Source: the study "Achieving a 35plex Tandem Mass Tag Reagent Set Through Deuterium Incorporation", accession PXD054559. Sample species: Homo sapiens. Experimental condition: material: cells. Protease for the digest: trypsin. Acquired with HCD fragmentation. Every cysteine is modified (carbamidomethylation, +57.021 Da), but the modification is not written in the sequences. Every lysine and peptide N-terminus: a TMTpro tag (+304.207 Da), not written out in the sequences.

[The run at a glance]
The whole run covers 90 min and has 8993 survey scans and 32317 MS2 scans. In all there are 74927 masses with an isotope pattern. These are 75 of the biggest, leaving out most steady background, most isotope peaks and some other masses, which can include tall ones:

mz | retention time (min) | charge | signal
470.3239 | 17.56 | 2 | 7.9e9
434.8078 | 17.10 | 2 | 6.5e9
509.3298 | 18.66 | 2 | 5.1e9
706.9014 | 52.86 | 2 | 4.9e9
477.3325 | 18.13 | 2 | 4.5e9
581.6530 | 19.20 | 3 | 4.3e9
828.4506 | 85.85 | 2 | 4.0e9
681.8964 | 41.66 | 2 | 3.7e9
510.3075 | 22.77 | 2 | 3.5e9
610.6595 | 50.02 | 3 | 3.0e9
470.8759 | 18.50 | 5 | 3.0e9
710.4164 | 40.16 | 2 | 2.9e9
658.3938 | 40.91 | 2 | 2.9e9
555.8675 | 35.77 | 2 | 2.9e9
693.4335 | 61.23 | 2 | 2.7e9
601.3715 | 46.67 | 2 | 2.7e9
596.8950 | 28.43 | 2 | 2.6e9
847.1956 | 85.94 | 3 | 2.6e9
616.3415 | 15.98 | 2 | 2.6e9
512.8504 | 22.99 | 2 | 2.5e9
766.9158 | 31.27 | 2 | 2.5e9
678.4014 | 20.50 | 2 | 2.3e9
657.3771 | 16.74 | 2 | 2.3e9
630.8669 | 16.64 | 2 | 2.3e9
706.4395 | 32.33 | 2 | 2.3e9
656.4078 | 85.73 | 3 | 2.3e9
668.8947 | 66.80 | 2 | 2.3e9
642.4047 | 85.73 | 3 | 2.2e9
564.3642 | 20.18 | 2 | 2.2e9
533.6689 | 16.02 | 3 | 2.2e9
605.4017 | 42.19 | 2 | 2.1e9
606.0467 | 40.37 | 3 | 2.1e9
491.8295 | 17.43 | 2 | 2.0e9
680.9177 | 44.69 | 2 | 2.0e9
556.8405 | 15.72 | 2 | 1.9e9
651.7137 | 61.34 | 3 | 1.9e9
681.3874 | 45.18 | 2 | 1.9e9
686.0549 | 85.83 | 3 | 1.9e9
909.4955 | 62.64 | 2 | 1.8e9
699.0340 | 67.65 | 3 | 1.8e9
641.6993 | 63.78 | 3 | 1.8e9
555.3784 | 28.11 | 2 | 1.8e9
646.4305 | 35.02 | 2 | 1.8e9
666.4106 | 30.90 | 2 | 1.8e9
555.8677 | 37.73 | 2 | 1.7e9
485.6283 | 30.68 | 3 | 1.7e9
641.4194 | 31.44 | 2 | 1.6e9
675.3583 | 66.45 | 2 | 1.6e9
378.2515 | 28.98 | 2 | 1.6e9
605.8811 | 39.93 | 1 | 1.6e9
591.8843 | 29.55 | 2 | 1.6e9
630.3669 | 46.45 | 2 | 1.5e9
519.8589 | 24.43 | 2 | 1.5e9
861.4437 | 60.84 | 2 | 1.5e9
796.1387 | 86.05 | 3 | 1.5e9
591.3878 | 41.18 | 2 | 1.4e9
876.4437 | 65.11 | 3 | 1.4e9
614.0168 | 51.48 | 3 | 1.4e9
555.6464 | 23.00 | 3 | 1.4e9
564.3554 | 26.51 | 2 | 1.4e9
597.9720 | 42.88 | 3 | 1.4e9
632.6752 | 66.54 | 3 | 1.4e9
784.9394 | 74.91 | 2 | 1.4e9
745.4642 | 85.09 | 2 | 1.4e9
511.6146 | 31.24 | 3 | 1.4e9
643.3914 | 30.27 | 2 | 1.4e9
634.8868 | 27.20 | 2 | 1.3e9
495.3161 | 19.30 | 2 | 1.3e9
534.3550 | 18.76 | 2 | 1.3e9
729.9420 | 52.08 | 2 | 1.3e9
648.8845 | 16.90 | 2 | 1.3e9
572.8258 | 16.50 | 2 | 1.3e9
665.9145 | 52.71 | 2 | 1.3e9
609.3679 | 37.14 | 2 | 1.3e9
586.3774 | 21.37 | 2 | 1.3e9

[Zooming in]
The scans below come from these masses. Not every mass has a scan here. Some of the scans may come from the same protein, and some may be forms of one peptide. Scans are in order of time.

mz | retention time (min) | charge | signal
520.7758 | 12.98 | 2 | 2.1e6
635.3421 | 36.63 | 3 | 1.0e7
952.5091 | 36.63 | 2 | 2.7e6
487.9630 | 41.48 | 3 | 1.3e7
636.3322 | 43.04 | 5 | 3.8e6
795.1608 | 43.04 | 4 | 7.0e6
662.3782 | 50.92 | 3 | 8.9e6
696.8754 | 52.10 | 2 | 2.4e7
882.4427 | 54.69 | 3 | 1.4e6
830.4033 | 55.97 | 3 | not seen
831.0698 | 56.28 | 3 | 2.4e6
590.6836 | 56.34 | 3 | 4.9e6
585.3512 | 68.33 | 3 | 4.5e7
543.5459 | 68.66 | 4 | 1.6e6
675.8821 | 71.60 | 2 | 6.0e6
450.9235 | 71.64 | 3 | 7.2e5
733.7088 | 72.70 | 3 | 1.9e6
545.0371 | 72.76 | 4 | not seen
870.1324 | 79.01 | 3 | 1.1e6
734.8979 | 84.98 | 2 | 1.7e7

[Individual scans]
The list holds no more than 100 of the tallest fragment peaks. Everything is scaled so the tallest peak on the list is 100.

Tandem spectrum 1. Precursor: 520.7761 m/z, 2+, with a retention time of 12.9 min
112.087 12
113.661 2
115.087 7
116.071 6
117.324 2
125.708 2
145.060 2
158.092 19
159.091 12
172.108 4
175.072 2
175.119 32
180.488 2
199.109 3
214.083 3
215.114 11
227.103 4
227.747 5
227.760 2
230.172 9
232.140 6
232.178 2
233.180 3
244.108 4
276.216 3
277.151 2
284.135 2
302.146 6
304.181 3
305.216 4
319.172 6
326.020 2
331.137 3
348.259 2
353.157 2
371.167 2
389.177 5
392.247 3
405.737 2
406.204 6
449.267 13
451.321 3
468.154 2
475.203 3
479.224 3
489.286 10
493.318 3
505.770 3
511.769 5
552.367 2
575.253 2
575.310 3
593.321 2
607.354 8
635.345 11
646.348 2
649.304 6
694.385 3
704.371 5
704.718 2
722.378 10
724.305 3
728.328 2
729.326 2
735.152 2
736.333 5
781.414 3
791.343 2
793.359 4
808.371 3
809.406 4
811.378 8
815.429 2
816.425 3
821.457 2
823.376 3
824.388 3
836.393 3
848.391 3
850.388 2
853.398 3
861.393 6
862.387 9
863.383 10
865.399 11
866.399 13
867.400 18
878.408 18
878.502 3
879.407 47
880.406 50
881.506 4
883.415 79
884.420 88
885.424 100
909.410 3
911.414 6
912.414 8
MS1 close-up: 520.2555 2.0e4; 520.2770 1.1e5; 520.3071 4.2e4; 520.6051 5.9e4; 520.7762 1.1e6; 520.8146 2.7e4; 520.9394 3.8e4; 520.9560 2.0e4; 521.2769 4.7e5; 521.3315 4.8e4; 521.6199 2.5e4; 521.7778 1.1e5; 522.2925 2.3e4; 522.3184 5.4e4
Peak annotations: [(175.119, "y1"), (232.140, "y2"), (319.172, "y3"), (406.204, "y4"), (649.304, "y6"), (392.247, "b1"), (449.267, "b2"), (635.345, "b3"), (722.378, "b4"), (809.406, "b5"), (158.092, "y1-NH3"), (215.114, "y2-NH3"), (302.146, "y3-NH3"), (389.177, "y4-NH3"), (575.253, "y5-NH3"), (704.371, "b4-H2O"), (607.354, "a3"), (694.385, "a4"), (781.414, "a5"), (511.769, "parent-H2O^2+"), (331.137, "int. GWS"), (112.087, "immonium R-NH3"), (159.091, "immonium W"), (305.216, "intact tag")]
Best match: SGWSSGR (confident)

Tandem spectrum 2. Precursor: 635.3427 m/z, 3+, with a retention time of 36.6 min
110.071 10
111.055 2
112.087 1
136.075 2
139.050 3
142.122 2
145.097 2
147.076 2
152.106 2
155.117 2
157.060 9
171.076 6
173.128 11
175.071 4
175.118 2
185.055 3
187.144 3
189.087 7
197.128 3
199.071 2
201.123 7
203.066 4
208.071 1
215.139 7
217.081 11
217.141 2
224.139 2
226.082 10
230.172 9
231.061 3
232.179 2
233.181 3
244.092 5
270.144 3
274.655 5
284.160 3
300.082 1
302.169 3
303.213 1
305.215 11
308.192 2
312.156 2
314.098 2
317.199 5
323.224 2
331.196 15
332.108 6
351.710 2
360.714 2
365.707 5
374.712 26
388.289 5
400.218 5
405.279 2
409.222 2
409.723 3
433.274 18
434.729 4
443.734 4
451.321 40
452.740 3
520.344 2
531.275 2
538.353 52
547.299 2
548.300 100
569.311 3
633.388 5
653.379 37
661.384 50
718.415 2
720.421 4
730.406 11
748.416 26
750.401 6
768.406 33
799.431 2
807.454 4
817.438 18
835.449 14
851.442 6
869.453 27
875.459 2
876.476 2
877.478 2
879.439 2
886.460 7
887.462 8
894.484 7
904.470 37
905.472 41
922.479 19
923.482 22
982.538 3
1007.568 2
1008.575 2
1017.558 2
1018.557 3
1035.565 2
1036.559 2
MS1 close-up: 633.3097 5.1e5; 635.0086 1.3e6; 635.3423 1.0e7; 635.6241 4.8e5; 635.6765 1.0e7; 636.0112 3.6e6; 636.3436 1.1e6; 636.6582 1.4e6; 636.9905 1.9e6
Peak annotations: [(451.321, "y1"), (538.353, "y2"), (653.379, "y3"), (768.406, "y4"), (869.453, "y5"), (982.538, "y6"), (433.274, "b1"), (548.300, "b2"), (661.384, "b3"), (748.416, "b4"), (835.449, "b5"), (922.479, "b6"), (1035.565, "b7"), (520.344, "y2-H2O"), (750.401, "y4-H2O"), (851.442, "y5-H2O"), (531.275, "b2-NH3"), (730.406, "b4-H2O"), (817.438, "b5-H2O"), (904.470, "b6-H2O"), (1017.558, "b7-H2O"), (405.279, "a1"), (633.388, "a3"), (720.421, "a4"), (807.454, "a5"), (894.484, "a6"), (1007.568, "a7"), (147.076, "int. SS-CO"), (157.060, "int. SS-H2O"), (173.128, "int. LS-CO"), (175.071, "int. SS"), (185.055, "int. DS-H2O"), (187.144, "int. LT-CO"), (189.087, "int. TD-CO"), (197.128, "int. LT-H2O"), (199.071, "int. TD-H2O"), (201.123, "int. LS"), (203.066, "int. DS"), (215.139, "int. LT"), (217.081, "int. TD"), (231.061, "int. DD"), (284.160, "int. SLT-H2O"), (302.169, "int. SLT"), (314.098, "int. TDD-H2O"), (332.108, "int. TDD"), (305.215, "intact tag"), (905.472, "b6-H2O iso1"), (923.482, "b6 iso1"), (1008.575, "a7 iso1"), (1018.557, "b7-H2O iso1"), (1036.559, "b7 iso1")]
Best match: QDLSSSLTDDSK (confident)

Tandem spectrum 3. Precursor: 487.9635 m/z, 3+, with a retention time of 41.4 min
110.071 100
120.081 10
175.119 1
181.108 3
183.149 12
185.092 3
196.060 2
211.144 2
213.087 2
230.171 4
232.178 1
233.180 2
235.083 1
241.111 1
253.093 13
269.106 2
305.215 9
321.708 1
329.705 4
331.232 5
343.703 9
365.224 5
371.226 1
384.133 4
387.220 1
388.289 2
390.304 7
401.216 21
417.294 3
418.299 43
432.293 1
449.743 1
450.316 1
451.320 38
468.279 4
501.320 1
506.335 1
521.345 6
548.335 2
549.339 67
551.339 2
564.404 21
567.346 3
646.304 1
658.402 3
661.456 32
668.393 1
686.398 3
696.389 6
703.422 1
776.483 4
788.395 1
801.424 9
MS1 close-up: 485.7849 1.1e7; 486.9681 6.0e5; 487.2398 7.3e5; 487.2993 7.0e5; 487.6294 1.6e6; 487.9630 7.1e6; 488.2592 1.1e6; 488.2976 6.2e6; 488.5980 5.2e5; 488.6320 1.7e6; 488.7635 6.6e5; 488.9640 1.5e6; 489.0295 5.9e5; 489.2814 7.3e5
Peak annotations: [(451.320, "y1"), (564.404, "y2"), (661.456, "y3"), (331.232, "y3^2+"), (776.483, "y4"), (418.299, "b1"), (549.339, "b2"), (686.398, "b3"), (343.703, "b3^2+"), (801.424, "b4"), (401.216, "b4^2+"), (449.743, "b5^2+"), (668.393, "b3-H2O"), (390.304, "a1"), (521.345, "a2"), (658.402, "a3"), (183.149, "int. PL-CO"), (185.092, "int. DP-CO"), (211.144, "int. PL"), (213.087, "int. DP"), (241.111, "int. MH-CO"), (253.093, "int. HD"), (269.106, "int. MH"), (384.133, "int. MHD"), (110.071, "immonium H"), (305.215, "intact tag")]
Best match: LMHDPLK (confident)

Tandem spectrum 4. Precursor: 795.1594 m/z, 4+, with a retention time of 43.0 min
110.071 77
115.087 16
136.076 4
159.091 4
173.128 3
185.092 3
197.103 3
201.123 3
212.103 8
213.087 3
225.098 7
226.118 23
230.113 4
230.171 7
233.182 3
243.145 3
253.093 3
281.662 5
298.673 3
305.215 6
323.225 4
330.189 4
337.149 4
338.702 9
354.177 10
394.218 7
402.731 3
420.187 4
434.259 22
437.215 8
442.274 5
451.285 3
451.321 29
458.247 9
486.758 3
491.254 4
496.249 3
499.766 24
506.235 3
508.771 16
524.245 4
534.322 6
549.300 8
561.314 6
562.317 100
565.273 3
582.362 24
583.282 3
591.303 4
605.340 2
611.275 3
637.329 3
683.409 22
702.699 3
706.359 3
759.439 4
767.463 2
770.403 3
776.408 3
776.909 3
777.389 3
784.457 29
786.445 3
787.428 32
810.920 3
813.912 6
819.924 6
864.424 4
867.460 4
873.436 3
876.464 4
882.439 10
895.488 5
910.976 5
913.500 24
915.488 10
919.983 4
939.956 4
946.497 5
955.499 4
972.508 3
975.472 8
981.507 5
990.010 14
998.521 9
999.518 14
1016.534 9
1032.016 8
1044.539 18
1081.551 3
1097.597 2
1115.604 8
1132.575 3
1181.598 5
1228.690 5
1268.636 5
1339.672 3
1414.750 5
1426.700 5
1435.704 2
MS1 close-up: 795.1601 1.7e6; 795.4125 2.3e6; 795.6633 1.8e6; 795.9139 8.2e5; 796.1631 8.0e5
Peak annotations: [(451.321, "y1"), (582.362, "y2"), (683.409, "y3"), (784.457, "y4"), (913.500, "y5"), (1044.539, "y6"), (1181.598, "y7"), (591.303, "y7^2+"), (1268.636, "y8"), (1339.672, "y9"), (1426.700, "y10"), (770.403, "y11^2+"), (813.912, "y12^2+"), (882.439, "y13^2+"), (939.956, "y14^2+"), (975.472, "y15^2+"), (1032.016, "y16^2+"), (1081.551, "y17^2+"), (434.259, "b1"), (562.317, "b2"), (787.428, "b4"), (915.488, "b5"), (1016.534, "b6"), (1115.604, "b7"), (1228.690, "b8"), (1414.750, "b10"), (776.408, "b11^2+"), (819.924, "b12^2+"), (876.464, "b13^2+"), (919.983, "b14^2+"), (955.499, "b15^2+"), (895.488, "y5-H2O"), (873.436, "y13-H2O^2+"), (998.521, "b6-H2O"), (999.518, "b6-NH3"), (1097.597, "b7-H2O"), (810.920, "b12-H2O^2+"), (867.460, "b13-H2O^2+"), (910.976, "b14-H2O^2+"), (946.497, "b15-H2O^2+"), (990.010, "b16-H2O^2+"), (534.322, "a2"), (173.128, "int. TV-CO"), (197.103, "int. HS-CO"), (201.123, "int. TV"), (212.103, "int. QT-H2O"), (225.098, "int. HS"), (226.118, "int. QP"), (230.113, "int. QT"), (253.093, "int. DH"), (354.177, "int. QPQ"), (437.215, "int. IADH"), (110.071, "immonium H"), (305.215, "intact tag"), (776.909, "b11^2+ iso1")]
Best match: EQPQQTVIADHSLSASHMETTMK (confident)

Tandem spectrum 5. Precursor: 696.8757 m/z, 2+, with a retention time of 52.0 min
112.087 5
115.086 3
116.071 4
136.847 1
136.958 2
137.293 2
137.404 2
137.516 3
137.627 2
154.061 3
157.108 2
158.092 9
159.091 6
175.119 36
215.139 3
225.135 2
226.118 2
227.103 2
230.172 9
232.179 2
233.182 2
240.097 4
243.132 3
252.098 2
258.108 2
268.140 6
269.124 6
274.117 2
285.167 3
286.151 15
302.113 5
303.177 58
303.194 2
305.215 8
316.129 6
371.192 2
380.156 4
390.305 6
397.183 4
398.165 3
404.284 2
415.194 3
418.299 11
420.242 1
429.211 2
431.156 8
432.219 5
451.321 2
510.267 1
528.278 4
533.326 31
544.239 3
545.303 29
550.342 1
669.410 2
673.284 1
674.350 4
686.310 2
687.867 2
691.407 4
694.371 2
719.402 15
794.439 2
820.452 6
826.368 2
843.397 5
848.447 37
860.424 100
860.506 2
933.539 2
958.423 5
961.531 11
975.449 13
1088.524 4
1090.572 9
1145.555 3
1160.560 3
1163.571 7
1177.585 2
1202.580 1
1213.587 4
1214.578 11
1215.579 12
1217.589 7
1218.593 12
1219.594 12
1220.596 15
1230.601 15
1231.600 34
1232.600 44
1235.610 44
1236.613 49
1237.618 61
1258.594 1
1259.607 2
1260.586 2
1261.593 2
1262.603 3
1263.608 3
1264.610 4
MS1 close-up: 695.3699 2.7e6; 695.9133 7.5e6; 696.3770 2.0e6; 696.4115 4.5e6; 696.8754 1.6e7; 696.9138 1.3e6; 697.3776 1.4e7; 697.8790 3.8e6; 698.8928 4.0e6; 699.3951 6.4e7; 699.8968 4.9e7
Peak annotations: [(175.119, "y1"), (303.177, "y2"), (432.219, "y3"), (545.303, "y4"), (674.350, "y5"), (860.424, "y6"), (975.449, "y7"), (418.299, "b1"), (533.326, "b2"), (719.402, "b3"), (848.447, "b4"), (961.531, "b5"), (1090.572, "b6"), (157.108, "y1-H2O"), (158.092, "y1-NH3"), (285.167, "y2-H2O"), (286.151, "y2-NH3"), (415.194, "y3-NH3"), (528.278, "y4-NH3"), (843.397, "y6-NH3"), (958.423, "y7-NH3"), (390.305, "a1"), (691.407, "a3"), (820.452, "a4"), (933.539, "a5"), (687.867, "parent-H2O^2+"), (215.139, "int. EL-CO"), (240.097, "int. EQ-H2O"), (243.132, "int. EL"), (258.108, "int. EQ"), (274.117, "int. DW-CO"), (302.113, "int. DW"), (316.129, "int. WE"), (371.192, "int. LEQ"), (429.211, "int. WEL"), (431.156, "int. DWE"), (544.239, "int. DWEL"), (112.087, "immonium R-NH3"), (159.091, "immonium W"), (305.215, "intact tag")]
Best match: LDWELEQR (confident)

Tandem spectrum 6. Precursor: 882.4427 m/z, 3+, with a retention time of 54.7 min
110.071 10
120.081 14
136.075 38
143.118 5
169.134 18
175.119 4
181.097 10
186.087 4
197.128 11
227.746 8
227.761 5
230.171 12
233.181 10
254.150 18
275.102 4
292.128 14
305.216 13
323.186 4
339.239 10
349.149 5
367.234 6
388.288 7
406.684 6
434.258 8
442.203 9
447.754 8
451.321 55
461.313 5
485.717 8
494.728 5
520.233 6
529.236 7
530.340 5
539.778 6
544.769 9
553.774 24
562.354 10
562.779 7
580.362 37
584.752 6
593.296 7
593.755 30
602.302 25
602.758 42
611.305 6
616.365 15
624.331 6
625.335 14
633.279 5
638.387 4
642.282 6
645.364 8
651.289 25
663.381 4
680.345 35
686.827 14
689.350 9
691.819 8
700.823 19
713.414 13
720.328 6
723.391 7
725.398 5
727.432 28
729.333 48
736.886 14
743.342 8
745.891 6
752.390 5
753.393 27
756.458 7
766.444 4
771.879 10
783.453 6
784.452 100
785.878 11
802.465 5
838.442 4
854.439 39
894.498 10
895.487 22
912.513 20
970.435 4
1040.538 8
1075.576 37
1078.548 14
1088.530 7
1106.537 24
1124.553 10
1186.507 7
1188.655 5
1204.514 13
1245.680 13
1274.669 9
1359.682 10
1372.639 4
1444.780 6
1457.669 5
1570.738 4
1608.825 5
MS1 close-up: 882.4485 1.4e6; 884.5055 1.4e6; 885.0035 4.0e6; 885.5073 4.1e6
Peak annotations: [(451.321, "y1"), (580.362, "y2"), (727.432, "y3"), (784.452, "y4"), (912.513, "y5"), (1075.576, "y6"), (1188.655, "y7"), (1245.680, "y8"), (461.313, "b1"), (743.342, "b3"), (494.728, "b6^2+"), (1204.514, "b8"), (602.758, "b8^2+"), (651.289, "b9^2+"), (700.823, "b10^2+"), (1457.669, "b11"), (729.333, "b11^2+"), (1570.738, "b12"), (785.878, "b12^2+"), (562.354, "y2-H2O"), (766.444, "y4-H2O"), (894.498, "y5-H2O"), (895.487, "y5-NH3"), (447.754, "y5-H2O^2+"), (530.340, "b2-H3PO4"), (645.364, "b3-H3PO4"), (323.186, "b3-H3PO4^2+"), (406.684, "b4-H2O^2+"), (442.203, "b5-H2O^2+"), (970.435, "b6-H2O"), (485.717, "b6-H2O^2+"), (529.236, "b7-H2O^2+"), (1106.537, "b8-H3PO4"), (1186.507, "b8-H2O"), (553.774, "b8-H3PO4^2+"), (593.755, "b8-H2O^2+"), (602.302, "b9-H3PO4^2+"), (642.282, "b9-H2O^2+"), (691.819, "b10-H2O^2+"), (1359.682, "b11-H3PO4"), (680.345, "b11-H3PO4^2+"), (720.328, "b11-H2O^2+"), (736.886, "b12-H3PO4^2+"), (169.134, "int. PV-CO"), (186.087, "int. QG"), (197.128, "int. PV"), (254.150, "int. PVG"), (292.128, "int. YQ"), (349.149, "int. YQG"), (367.234, "int. PVGI"), (120.081, "immonium F"), (136.075, "immonium Y"), (305.216, "intact tag")]
Best match: RS(+79.97)DSASSEPVGIYQGFEK (leaning) / RSDSAS(+79.97)SEPVGIYQGFEK (doubtful) / RSDS(+79.97)ASSEPVGIYQGFEK (doubtful)

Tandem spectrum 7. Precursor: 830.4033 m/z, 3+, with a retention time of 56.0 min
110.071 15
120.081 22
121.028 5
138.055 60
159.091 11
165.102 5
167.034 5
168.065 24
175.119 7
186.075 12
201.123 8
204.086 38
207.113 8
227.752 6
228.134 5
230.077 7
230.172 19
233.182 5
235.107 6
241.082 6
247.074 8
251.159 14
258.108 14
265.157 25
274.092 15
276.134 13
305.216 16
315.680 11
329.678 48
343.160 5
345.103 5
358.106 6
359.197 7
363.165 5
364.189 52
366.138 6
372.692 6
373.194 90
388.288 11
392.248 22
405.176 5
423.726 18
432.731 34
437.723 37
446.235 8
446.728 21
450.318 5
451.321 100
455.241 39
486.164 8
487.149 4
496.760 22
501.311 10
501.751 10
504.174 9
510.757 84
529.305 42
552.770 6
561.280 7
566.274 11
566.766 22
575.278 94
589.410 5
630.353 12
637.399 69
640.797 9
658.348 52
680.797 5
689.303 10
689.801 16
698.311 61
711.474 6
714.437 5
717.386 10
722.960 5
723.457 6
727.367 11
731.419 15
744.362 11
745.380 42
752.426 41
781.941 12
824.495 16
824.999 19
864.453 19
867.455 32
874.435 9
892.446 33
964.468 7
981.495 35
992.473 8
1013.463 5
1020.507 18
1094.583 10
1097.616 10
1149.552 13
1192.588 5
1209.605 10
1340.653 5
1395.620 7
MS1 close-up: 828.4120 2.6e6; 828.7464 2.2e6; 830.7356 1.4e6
Peak annotations: [(451.321, "y1"), (637.399, "y2"), (752.426, "y3"), (867.455, "y4"), (981.495, "y5"), (1094.583, "y6"), (1209.605, "y7"), (1340.653, "y8"), (392.248, "b1"), (529.305, "b2"), (265.157, "b2^2+"), (658.348, "b3"), (329.678, "b3^2+"), (745.380, "b4"), (373.194, "b4^2+"), (892.446, "b5"), (446.728, "b5^2+"), (1020.507, "b6"), (510.757, "b6^2+"), (1149.552, "b7"), (575.278, "b7^2+"), (640.797, "b8^2+"), (1395.620, "b9"), (698.311, "b9^2+"), (964.468, "y5-NH3"), (1192.588, "y7-NH3"), (727.367, "b4-H2O"), (364.189, "b4-H2O^2+"), (874.435, "b5-H2O"), (437.723, "b5-H2O^2+"), (501.751, "b6-H2O^2+"), (566.274, "b7-H2O^2+"), (566.766, "b7-NH3^2+"), (689.303, "b9-H2O^2+"), (689.801, "b9-NH3^2+"), (501.311, "a2"), (630.353, "a3"), (717.386, "a4"), (864.453, "a5"), (207.113, "int. SF-CO"), (228.134, "int. LN"), (230.077, "int. ND"), (235.107, "int. SF"), (247.074, "int. MD"), (258.108, "int. QE"), (276.134, "int. FQ"), (343.160, "int. DLN"), (345.103, "int. NDD"), (363.165, "int. SFQ"), (405.176, "int. FQE"), (504.174, "int. QEMD"), (110.071, "immonium H"), (120.081, "immonium F"), (159.091, "immonium W"), (305.216, "intact tag")]
Best match: SHESFQEMDLNDDWK (confident)

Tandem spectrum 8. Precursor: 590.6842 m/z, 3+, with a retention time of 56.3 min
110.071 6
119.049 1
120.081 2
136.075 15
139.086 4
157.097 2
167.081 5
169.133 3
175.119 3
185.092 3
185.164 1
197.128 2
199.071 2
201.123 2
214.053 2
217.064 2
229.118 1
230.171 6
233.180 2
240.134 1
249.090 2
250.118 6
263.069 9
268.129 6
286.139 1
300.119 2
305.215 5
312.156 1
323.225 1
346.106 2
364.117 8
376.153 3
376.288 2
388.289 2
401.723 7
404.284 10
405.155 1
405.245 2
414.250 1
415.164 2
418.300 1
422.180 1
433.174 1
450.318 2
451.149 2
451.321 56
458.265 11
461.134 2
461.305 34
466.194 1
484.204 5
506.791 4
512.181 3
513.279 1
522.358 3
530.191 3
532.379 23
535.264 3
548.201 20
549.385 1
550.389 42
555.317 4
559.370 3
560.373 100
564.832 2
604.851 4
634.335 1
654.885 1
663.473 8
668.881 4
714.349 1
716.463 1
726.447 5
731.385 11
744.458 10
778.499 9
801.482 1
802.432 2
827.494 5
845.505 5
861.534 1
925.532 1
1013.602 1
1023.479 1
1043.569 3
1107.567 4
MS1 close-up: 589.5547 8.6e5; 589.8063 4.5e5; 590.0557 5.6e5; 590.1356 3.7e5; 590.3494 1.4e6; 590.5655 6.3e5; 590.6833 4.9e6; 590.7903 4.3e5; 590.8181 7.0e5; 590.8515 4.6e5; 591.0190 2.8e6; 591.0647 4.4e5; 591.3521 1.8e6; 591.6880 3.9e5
Peak annotations: [(451.321, "y1"), (550.389, "y2"), (663.473, "y3"), (778.499, "y4"), (925.532, "y5"), (404.284, "b1"), (461.305, "b2"), (560.373, "b3"), (744.458, "b5"), (845.505, "b6"), (1107.567, "b8"), (861.534, "y5-CH4SO"), (726.447, "b5-H2O"), (827.494, "b6-H2O"), (1043.569, "b8-CH4SO"), (376.288, "a1"), (532.379, "a3"), (716.463, "a5"), (157.097, "int. GV"), (167.081, "int. PS-H2O"), (169.133, "int. VP-CO"), (185.092, "int. PS"), (197.128, "int. VP"), (201.123, "int. DL-CO"), (229.118, "int. DL"), (249.090, "int. TM(+15.99)"), (263.069, "int. M(+15.99)D"), (268.129, "int. PST-H2O"), (286.139, "int. PST"), (346.106, "int. TM(+15.99)D-H2O"), (364.117, "int. TM(+15.99)D"), (376.153, "int. M(+15.99)DL"), (433.174, "int. PSTM(+15.99)"), (451.149, "int. STM(+15.99)D"), (548.201, "int. PSTM(+15.99)D"), (305.215, "intact tag")]
Best match: VGVPSTM(+15.99)DLVK (confident)

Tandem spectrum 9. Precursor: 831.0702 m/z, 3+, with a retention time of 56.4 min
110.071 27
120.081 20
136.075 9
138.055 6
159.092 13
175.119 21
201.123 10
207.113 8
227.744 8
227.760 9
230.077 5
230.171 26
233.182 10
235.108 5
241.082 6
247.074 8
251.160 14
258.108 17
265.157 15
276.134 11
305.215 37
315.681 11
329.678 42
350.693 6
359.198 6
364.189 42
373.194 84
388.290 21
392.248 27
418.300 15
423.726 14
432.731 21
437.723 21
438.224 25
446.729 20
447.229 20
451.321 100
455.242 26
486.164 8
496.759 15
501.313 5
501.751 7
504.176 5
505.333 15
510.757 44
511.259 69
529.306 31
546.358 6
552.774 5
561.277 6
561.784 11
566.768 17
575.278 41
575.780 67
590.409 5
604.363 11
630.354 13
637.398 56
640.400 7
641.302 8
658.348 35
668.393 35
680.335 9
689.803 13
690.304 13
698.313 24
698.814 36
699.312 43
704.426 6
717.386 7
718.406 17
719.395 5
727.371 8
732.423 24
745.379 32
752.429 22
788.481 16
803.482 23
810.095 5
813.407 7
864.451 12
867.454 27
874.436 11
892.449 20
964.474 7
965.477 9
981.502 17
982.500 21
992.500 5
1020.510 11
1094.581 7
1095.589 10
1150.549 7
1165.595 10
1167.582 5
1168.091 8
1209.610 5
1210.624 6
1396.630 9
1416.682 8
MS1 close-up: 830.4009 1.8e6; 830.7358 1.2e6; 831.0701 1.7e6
Peak annotations: [(451.321, "y1"), (637.398, "y2"), (752.429, "y3"), (867.454, "y4"), (981.502, "y5"), (1094.581, "y6"), (1209.610, "y7"), (392.248, "b1"), (529.306, "b2"), (265.157, "b2^2+"), (658.348, "b3"), (329.678, "b3^2+"), (745.379, "b4"), (373.194, "b4^2+"), (892.449, "b5"), (446.729, "b5^2+"), (1020.510, "b6"), (510.757, "b6^2+"), (575.278, "b7^2+"), (698.313, "b9^2+"), (964.474, "y5-NH3"), (727.371, "b4-H2O"), (364.189, "b4-H2O^2+"), (874.436, "b5-H2O"), (437.723, "b5-H2O^2+"), (501.751, "b6-H2O^2+"), (566.768, "b7-NH3^2+"), (689.803, "b9-NH3^2+"), (501.313, "a2"), (630.354, "a3"), (717.386, "a4"), (864.451, "a5"), (207.113, "int. SF-CO"), (230.077, "int. ND"), (235.108, "int. SF"), (247.074, "int. MD"), (258.108, "int. QE"), (276.134, "int. FQ"), (504.176, "int. QEMD"), (110.071, "immonium H"), (120.081, "immonium F"), (159.092, "immonium W"), (305.215, "intact tag"), (438.224, "b5-H2O^2+ iso1"), (447.229, "b5^2+ iso1"), (511.259, "b6^2+ iso1"), (575.780, "b7^2+ iso1"), (690.304, "b9-NH3^2+ iso1"), (698.814, "b9^2+ iso1"), (699.312, "b9^2+ iso2"), (965.477, "y5-NH3 iso1"), (982.500, "y5 iso1"), (1095.589, "y6 iso1"), (1210.624, "y7 iso1")]
Best match: SHESFQEMDLNDDWK picked at isotope +2 (confident)

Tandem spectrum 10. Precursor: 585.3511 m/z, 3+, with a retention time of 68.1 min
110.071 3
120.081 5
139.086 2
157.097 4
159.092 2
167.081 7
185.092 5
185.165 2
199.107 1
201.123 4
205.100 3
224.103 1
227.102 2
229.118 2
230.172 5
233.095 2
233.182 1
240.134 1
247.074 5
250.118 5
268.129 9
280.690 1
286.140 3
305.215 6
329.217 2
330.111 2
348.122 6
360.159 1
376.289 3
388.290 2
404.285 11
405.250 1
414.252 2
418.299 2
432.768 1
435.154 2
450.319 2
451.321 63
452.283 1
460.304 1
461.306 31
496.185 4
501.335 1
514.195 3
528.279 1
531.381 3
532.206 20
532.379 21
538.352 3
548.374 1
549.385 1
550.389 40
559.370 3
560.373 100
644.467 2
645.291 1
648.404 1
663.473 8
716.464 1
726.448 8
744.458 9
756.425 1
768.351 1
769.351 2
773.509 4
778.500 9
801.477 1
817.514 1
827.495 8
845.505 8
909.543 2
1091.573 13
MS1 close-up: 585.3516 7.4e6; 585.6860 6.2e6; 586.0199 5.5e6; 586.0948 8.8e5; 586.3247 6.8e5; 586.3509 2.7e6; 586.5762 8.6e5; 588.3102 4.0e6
Relative to scan 8, the neutral mass is about 16.00 Da lighter. The peaks in common include scan 8's b2, b3, b5, b6, y1, y2, y3 and y4. Moved by the same mass: scan 8's b8 to 1091.573, y5 to 909.543.
Peak annotations: [(451.321, "y1"), (550.389, "y2"), (663.473, "y3"), (778.500, "y4"), (909.543, "y5"), (404.285, "b1"), (461.306, "b2"), (560.373, "b3"), (744.458, "b5"), (845.505, "b6"), (1091.573, "b8"), (726.448, "b5-H2O"), (827.495, "b6-H2O"), (376.289, "a1"), (532.379, "a3"), (716.464, "a5"), (817.514, "a6"), (157.097, "int. GV"), (167.081, "int. PS-H2O"), (185.092, "int. PS"), (201.123, "int. DL-CO"), (205.100, "int. TM-CO"), (229.118, "int. DL"), (233.095, "int. TM"), (247.074, "int. MD"), (268.129, "int. PST-H2O"), (286.140, "int. PST"), (330.111, "int. TMD-H2O"), (348.122, "int. TMD"), (360.159, "int. MDL"), (435.154, "int. STMD"), (532.206, "int. PSTMD"), (645.291, "int. PSTMDL"), (305.215, "intact tag")]
Best match: VGVPSTMDLVK (confident)

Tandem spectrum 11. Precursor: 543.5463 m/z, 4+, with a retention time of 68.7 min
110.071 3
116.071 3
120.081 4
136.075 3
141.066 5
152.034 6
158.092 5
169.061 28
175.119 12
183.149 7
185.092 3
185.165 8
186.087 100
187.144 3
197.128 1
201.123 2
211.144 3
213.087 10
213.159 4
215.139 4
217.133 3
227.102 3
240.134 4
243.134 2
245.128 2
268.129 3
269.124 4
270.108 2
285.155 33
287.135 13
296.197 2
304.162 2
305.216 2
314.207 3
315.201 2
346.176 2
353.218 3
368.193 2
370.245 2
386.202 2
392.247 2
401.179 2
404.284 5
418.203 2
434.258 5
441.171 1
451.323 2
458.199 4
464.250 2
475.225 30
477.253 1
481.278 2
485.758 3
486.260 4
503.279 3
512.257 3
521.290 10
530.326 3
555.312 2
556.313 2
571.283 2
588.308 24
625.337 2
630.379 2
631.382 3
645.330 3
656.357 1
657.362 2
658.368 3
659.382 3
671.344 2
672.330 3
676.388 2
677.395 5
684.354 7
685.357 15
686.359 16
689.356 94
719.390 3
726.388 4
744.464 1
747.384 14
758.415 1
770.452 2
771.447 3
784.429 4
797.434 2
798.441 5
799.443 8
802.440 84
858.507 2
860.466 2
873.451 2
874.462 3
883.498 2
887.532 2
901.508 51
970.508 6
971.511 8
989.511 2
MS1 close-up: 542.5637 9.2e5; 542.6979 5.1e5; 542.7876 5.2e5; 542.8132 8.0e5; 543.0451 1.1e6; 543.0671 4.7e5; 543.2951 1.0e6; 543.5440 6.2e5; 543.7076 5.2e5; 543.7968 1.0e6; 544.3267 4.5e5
Peak annotations: [(175.119, "y1"), (304.162, "y2"), (512.257, "y4"), (625.337, "y5"), (726.388, "y6"), (873.451, "y7"), (970.508, "y8"), (485.758, "y8^2+"), (434.258, "b1"), (521.290, "b2"), (747.384, "b4"), (860.466, "b5"), (989.511, "b6"), (158.092, "y1-NH3"), (287.135, "y2-NH3"), (503.279, "b2-H2O"), (719.390, "a4"), (110.071, "immonium H"), (120.081, "immonium F"), (305.216, "intact tag"), (486.260, "y8^2+ iso1"), (874.462, "y7 iso1"), (971.511, "y8 iso1")]
Best match: ESPEIEPLPFTLAHER picked at isotope +2 (fairly confident)

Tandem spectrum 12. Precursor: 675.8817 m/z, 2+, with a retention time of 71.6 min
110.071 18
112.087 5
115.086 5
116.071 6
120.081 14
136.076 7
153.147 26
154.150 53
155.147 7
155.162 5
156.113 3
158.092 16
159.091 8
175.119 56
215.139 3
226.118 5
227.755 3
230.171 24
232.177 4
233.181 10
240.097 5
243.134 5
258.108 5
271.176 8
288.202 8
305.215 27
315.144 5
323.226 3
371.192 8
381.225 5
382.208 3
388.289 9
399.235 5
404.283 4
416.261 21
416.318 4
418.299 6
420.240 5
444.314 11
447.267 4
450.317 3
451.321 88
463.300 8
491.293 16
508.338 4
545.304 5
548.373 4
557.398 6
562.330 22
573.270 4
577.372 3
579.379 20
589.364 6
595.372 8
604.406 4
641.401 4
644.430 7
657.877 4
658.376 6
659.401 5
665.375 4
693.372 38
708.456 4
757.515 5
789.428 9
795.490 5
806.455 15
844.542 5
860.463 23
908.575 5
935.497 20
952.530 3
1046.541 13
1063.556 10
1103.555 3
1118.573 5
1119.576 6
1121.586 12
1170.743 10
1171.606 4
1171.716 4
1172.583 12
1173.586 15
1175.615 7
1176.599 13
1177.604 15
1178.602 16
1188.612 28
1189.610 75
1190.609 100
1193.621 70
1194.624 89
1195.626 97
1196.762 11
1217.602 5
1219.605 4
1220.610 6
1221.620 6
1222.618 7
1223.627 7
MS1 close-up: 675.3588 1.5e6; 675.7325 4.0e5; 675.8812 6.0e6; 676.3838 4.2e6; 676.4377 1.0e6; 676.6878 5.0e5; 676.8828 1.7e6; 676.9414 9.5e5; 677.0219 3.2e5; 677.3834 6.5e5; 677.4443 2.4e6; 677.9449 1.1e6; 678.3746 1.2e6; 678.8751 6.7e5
Peak annotations: [(175.119, "y1"), (288.202, "y2"), (416.261, "y3"), (545.304, "y4"), (789.428, "y6"), (860.463, "y7"), (491.293, "b1"), (562.330, "b2"), (693.372, "b3"), (806.455, "b4"), (935.497, "b5"), (1063.556, "b6"), (158.092, "y1-NH3"), (271.176, "y2-NH3"), (399.235, "y3-NH3"), (463.300, "a1"), (665.375, "a3"), (371.192, "int. LEQ"), (112.087, "immonium R-NH3"), (159.091, "immonium W"), (305.215, "intact tag")]
Best match: WAMLEQIR (confident)

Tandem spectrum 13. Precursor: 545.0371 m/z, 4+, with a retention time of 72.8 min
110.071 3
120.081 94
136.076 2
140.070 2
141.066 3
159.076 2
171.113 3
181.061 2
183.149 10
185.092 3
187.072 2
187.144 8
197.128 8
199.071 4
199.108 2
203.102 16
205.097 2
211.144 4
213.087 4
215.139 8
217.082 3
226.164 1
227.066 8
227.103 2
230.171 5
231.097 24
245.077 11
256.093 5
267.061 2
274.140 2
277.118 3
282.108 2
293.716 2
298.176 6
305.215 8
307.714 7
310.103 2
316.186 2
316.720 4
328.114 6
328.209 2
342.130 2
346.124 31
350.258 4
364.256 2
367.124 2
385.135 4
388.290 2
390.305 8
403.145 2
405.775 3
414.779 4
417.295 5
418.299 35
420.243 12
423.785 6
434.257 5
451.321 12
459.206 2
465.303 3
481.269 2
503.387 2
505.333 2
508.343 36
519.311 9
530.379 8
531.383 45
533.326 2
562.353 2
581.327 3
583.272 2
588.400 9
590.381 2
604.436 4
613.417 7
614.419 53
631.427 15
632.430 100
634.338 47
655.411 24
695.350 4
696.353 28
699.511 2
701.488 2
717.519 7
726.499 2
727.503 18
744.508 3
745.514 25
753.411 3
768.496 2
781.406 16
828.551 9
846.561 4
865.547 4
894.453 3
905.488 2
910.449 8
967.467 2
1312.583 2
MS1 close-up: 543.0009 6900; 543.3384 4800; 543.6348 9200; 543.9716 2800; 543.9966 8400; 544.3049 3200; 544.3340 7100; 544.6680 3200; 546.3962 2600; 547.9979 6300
Peak annotations: [(451.321, "y1"), (226.164, "y1^2+"), (508.343, "y2"), (655.411, "y3"), (328.209, "y3^2+"), (768.496, "y4"), (865.547, "y5"), (420.243, "b1"), (519.311, "b2"), (634.338, "b3"), (781.406, "b4"), (910.449, "b5"), (967.467, "b6"), (1312.583, "b9"), (753.411, "a4"), (328.114, "int. TDE-H2O"), (342.130, "int. DEP"), (346.124, "int. TDE"), (403.145, "int. EGTD"), (120.081, "immonium F"), (305.215, "intact tag")]
Best match: DVDFEGTDEPIFGK (confident)

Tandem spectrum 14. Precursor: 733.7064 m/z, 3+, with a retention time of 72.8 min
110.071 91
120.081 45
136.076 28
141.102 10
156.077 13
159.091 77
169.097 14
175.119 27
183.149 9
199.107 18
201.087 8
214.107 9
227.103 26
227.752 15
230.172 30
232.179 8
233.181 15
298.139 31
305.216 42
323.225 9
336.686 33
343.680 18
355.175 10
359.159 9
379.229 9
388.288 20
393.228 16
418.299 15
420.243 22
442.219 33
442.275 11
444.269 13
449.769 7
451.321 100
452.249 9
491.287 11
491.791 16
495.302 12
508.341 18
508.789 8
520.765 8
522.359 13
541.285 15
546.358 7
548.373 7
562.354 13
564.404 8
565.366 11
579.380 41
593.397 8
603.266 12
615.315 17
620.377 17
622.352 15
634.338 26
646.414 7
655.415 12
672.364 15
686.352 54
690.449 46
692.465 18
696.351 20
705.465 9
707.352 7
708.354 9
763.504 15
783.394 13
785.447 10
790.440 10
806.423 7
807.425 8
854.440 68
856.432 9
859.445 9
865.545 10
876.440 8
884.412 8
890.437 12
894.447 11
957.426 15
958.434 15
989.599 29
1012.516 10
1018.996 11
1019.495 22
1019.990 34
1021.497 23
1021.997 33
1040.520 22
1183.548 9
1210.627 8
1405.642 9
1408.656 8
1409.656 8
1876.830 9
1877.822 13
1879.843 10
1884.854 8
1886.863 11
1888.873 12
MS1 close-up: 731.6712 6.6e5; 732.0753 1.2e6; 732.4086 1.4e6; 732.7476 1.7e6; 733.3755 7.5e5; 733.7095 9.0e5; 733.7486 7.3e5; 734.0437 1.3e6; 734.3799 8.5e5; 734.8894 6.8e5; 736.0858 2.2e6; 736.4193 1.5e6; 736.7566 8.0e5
Peak annotations: [(451.321, "y1"), (508.341, "y2"), (655.415, "y3"), (865.545, "y5"), (508.789, "y6^2+"), (783.394, "y11^2+"), (890.437, "y13^2+"), (420.243, "b1"), (634.338, "b3"), (1183.548, "b8"), (120.081, "immonium F"), (305.216, "intact tag")]
Best match: DVDFEGTDEPIFGK, carrying a sodium ion in place of a proton (+21.982 Da) at an undetermined site (tentative)

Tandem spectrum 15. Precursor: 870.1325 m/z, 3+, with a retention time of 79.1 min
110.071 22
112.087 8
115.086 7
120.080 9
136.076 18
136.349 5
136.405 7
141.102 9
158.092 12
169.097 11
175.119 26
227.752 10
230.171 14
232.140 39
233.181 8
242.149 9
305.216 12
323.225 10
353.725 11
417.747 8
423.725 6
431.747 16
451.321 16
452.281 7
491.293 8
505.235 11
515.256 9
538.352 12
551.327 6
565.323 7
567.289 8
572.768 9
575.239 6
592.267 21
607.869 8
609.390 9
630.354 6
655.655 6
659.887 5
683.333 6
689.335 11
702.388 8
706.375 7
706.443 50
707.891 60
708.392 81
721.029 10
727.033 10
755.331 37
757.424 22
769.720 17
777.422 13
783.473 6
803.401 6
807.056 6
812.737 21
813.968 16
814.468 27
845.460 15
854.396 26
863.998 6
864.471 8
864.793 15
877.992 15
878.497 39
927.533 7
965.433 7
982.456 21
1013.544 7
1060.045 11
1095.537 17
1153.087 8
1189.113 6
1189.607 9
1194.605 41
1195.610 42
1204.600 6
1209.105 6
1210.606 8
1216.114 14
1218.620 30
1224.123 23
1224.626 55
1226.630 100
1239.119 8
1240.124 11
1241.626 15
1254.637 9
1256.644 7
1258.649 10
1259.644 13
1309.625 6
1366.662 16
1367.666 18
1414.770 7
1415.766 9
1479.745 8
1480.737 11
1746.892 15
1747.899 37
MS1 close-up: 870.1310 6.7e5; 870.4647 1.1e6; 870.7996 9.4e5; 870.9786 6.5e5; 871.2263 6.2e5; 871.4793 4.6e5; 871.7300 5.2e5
Peak annotations: [(175.119, "y1"), (232.140, "y2"), (505.235, "y5"), (592.267, "y6"), (755.331, "y7"), (854.396, "y8"), (982.456, "y9"), (1095.537, "y10"), (1194.605, "y11"), (1309.625, "y12"), (1366.662, "y13"), (1479.745, "y14"), (1746.892, "y17"), (491.293, "b1"), (706.375, "b3"), (431.747, "b4^2+"), (565.323, "b7^2+"), (1414.770, "b10"), (707.891, "b10^2+"), (757.424, "b11^2+"), (813.968, "b12^2+"), (877.992, "b13^2+"), (927.533, "b14^2+"), (1189.113, "b19^2+"), (158.092, "y1-NH3"), (575.239, "y6-NH3"), (965.433, "y9-NH3"), (845.460, "b4-NH3"), (1013.544, "b6-NH3"), (1209.105, "b20-NH3^2+"), (112.087, "immonium R-NH3"), (136.076, "immonium Y"), (305.216, "intact tag"), (708.392, "b10^2+ iso1"), (814.468, "b12^2+ iso1"), (1189.607, "b19^2+ iso1"), (1195.610, "y11 iso1"), (1367.666, "y13 iso1"), (1415.766, "b10 iso1"), (1480.737, "y14 iso1")]
Best match: WSQRPAVIGDVLQVYSGSEGR (confident)

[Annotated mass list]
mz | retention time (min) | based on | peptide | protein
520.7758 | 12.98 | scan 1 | SGWSSGR | DDX50
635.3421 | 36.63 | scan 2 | QDLSSSLTDDSK | BIRC6
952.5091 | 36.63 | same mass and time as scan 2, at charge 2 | QDLSSSLTDDSK | BIRC6
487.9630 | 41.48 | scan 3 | LMHDPLK | BIRC6
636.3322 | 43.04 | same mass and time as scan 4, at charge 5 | EQPQQTVIADHSLSASHMETTMK | THOC5
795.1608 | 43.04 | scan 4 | EQPQQTVIADHSLSASHMETTMK | THOC5
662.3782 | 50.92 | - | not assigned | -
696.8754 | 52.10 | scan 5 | LDWELEQR | THOC5
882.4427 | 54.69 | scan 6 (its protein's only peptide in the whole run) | RS(+79.97)DSASSEPVGIYQGFEK (site uncertain) | PRKCD (rests on one peptide)
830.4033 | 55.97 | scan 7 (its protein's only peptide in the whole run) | SHESFQEMDLNDDWK | FKBP14 (rests on one peptide)
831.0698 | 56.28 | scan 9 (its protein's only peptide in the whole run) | SHESFQEMDLNDDWK picked at isotope +2 | FKBP14 (rests on one peptide)
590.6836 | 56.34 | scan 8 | VGVPSTM(+15.99)DLVK | DDX50
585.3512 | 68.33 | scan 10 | VGVPSTMDLVK | DDX50
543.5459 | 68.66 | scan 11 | ESPEIEPLPFTLAHER picked at isotope +2 | BIRC6
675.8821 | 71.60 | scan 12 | WAMLEQIR | BIRC6
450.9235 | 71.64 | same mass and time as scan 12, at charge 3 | WAMLEQIR | BIRC6
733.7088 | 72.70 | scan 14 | DVDFEGTDEPIFGK plus a sodium ion in place of a proton (+21.982 Da), site not determined (only a guess) | MTREX, if the peptide is right
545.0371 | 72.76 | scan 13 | DVDFEGTDEPIFGK | MTREX
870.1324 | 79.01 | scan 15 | WSQRPAVIGDVLQVYSGSEGR | DDX50
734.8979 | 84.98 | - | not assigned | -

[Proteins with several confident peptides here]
- Scans 1, 8, 10 and 15: 3 peptides of ATP-dependent RNA helicase DDX50 (DDX50, Q9BQ39). These scans cover residues 371-391, 514-524 and 680-686 of its 737 residues.
- Scans 2, 3, 11 and 12: 4 peptides of Dual E2 ubiquitin-conjugating enzyme/E3 ubiquitin-protein ligase BIRC6 (BIRC6, Q9NR09). These scans cover residues 1893-1899, 2312-2327, 3586-3597 and 4738-4745 of its 4857 residues.
- Scans 4 and 5: 2 peptides of THO complex subunit 5 (THOC5, Q13769). These scans cover residues 191-198 and 455-477 of its 683 residues.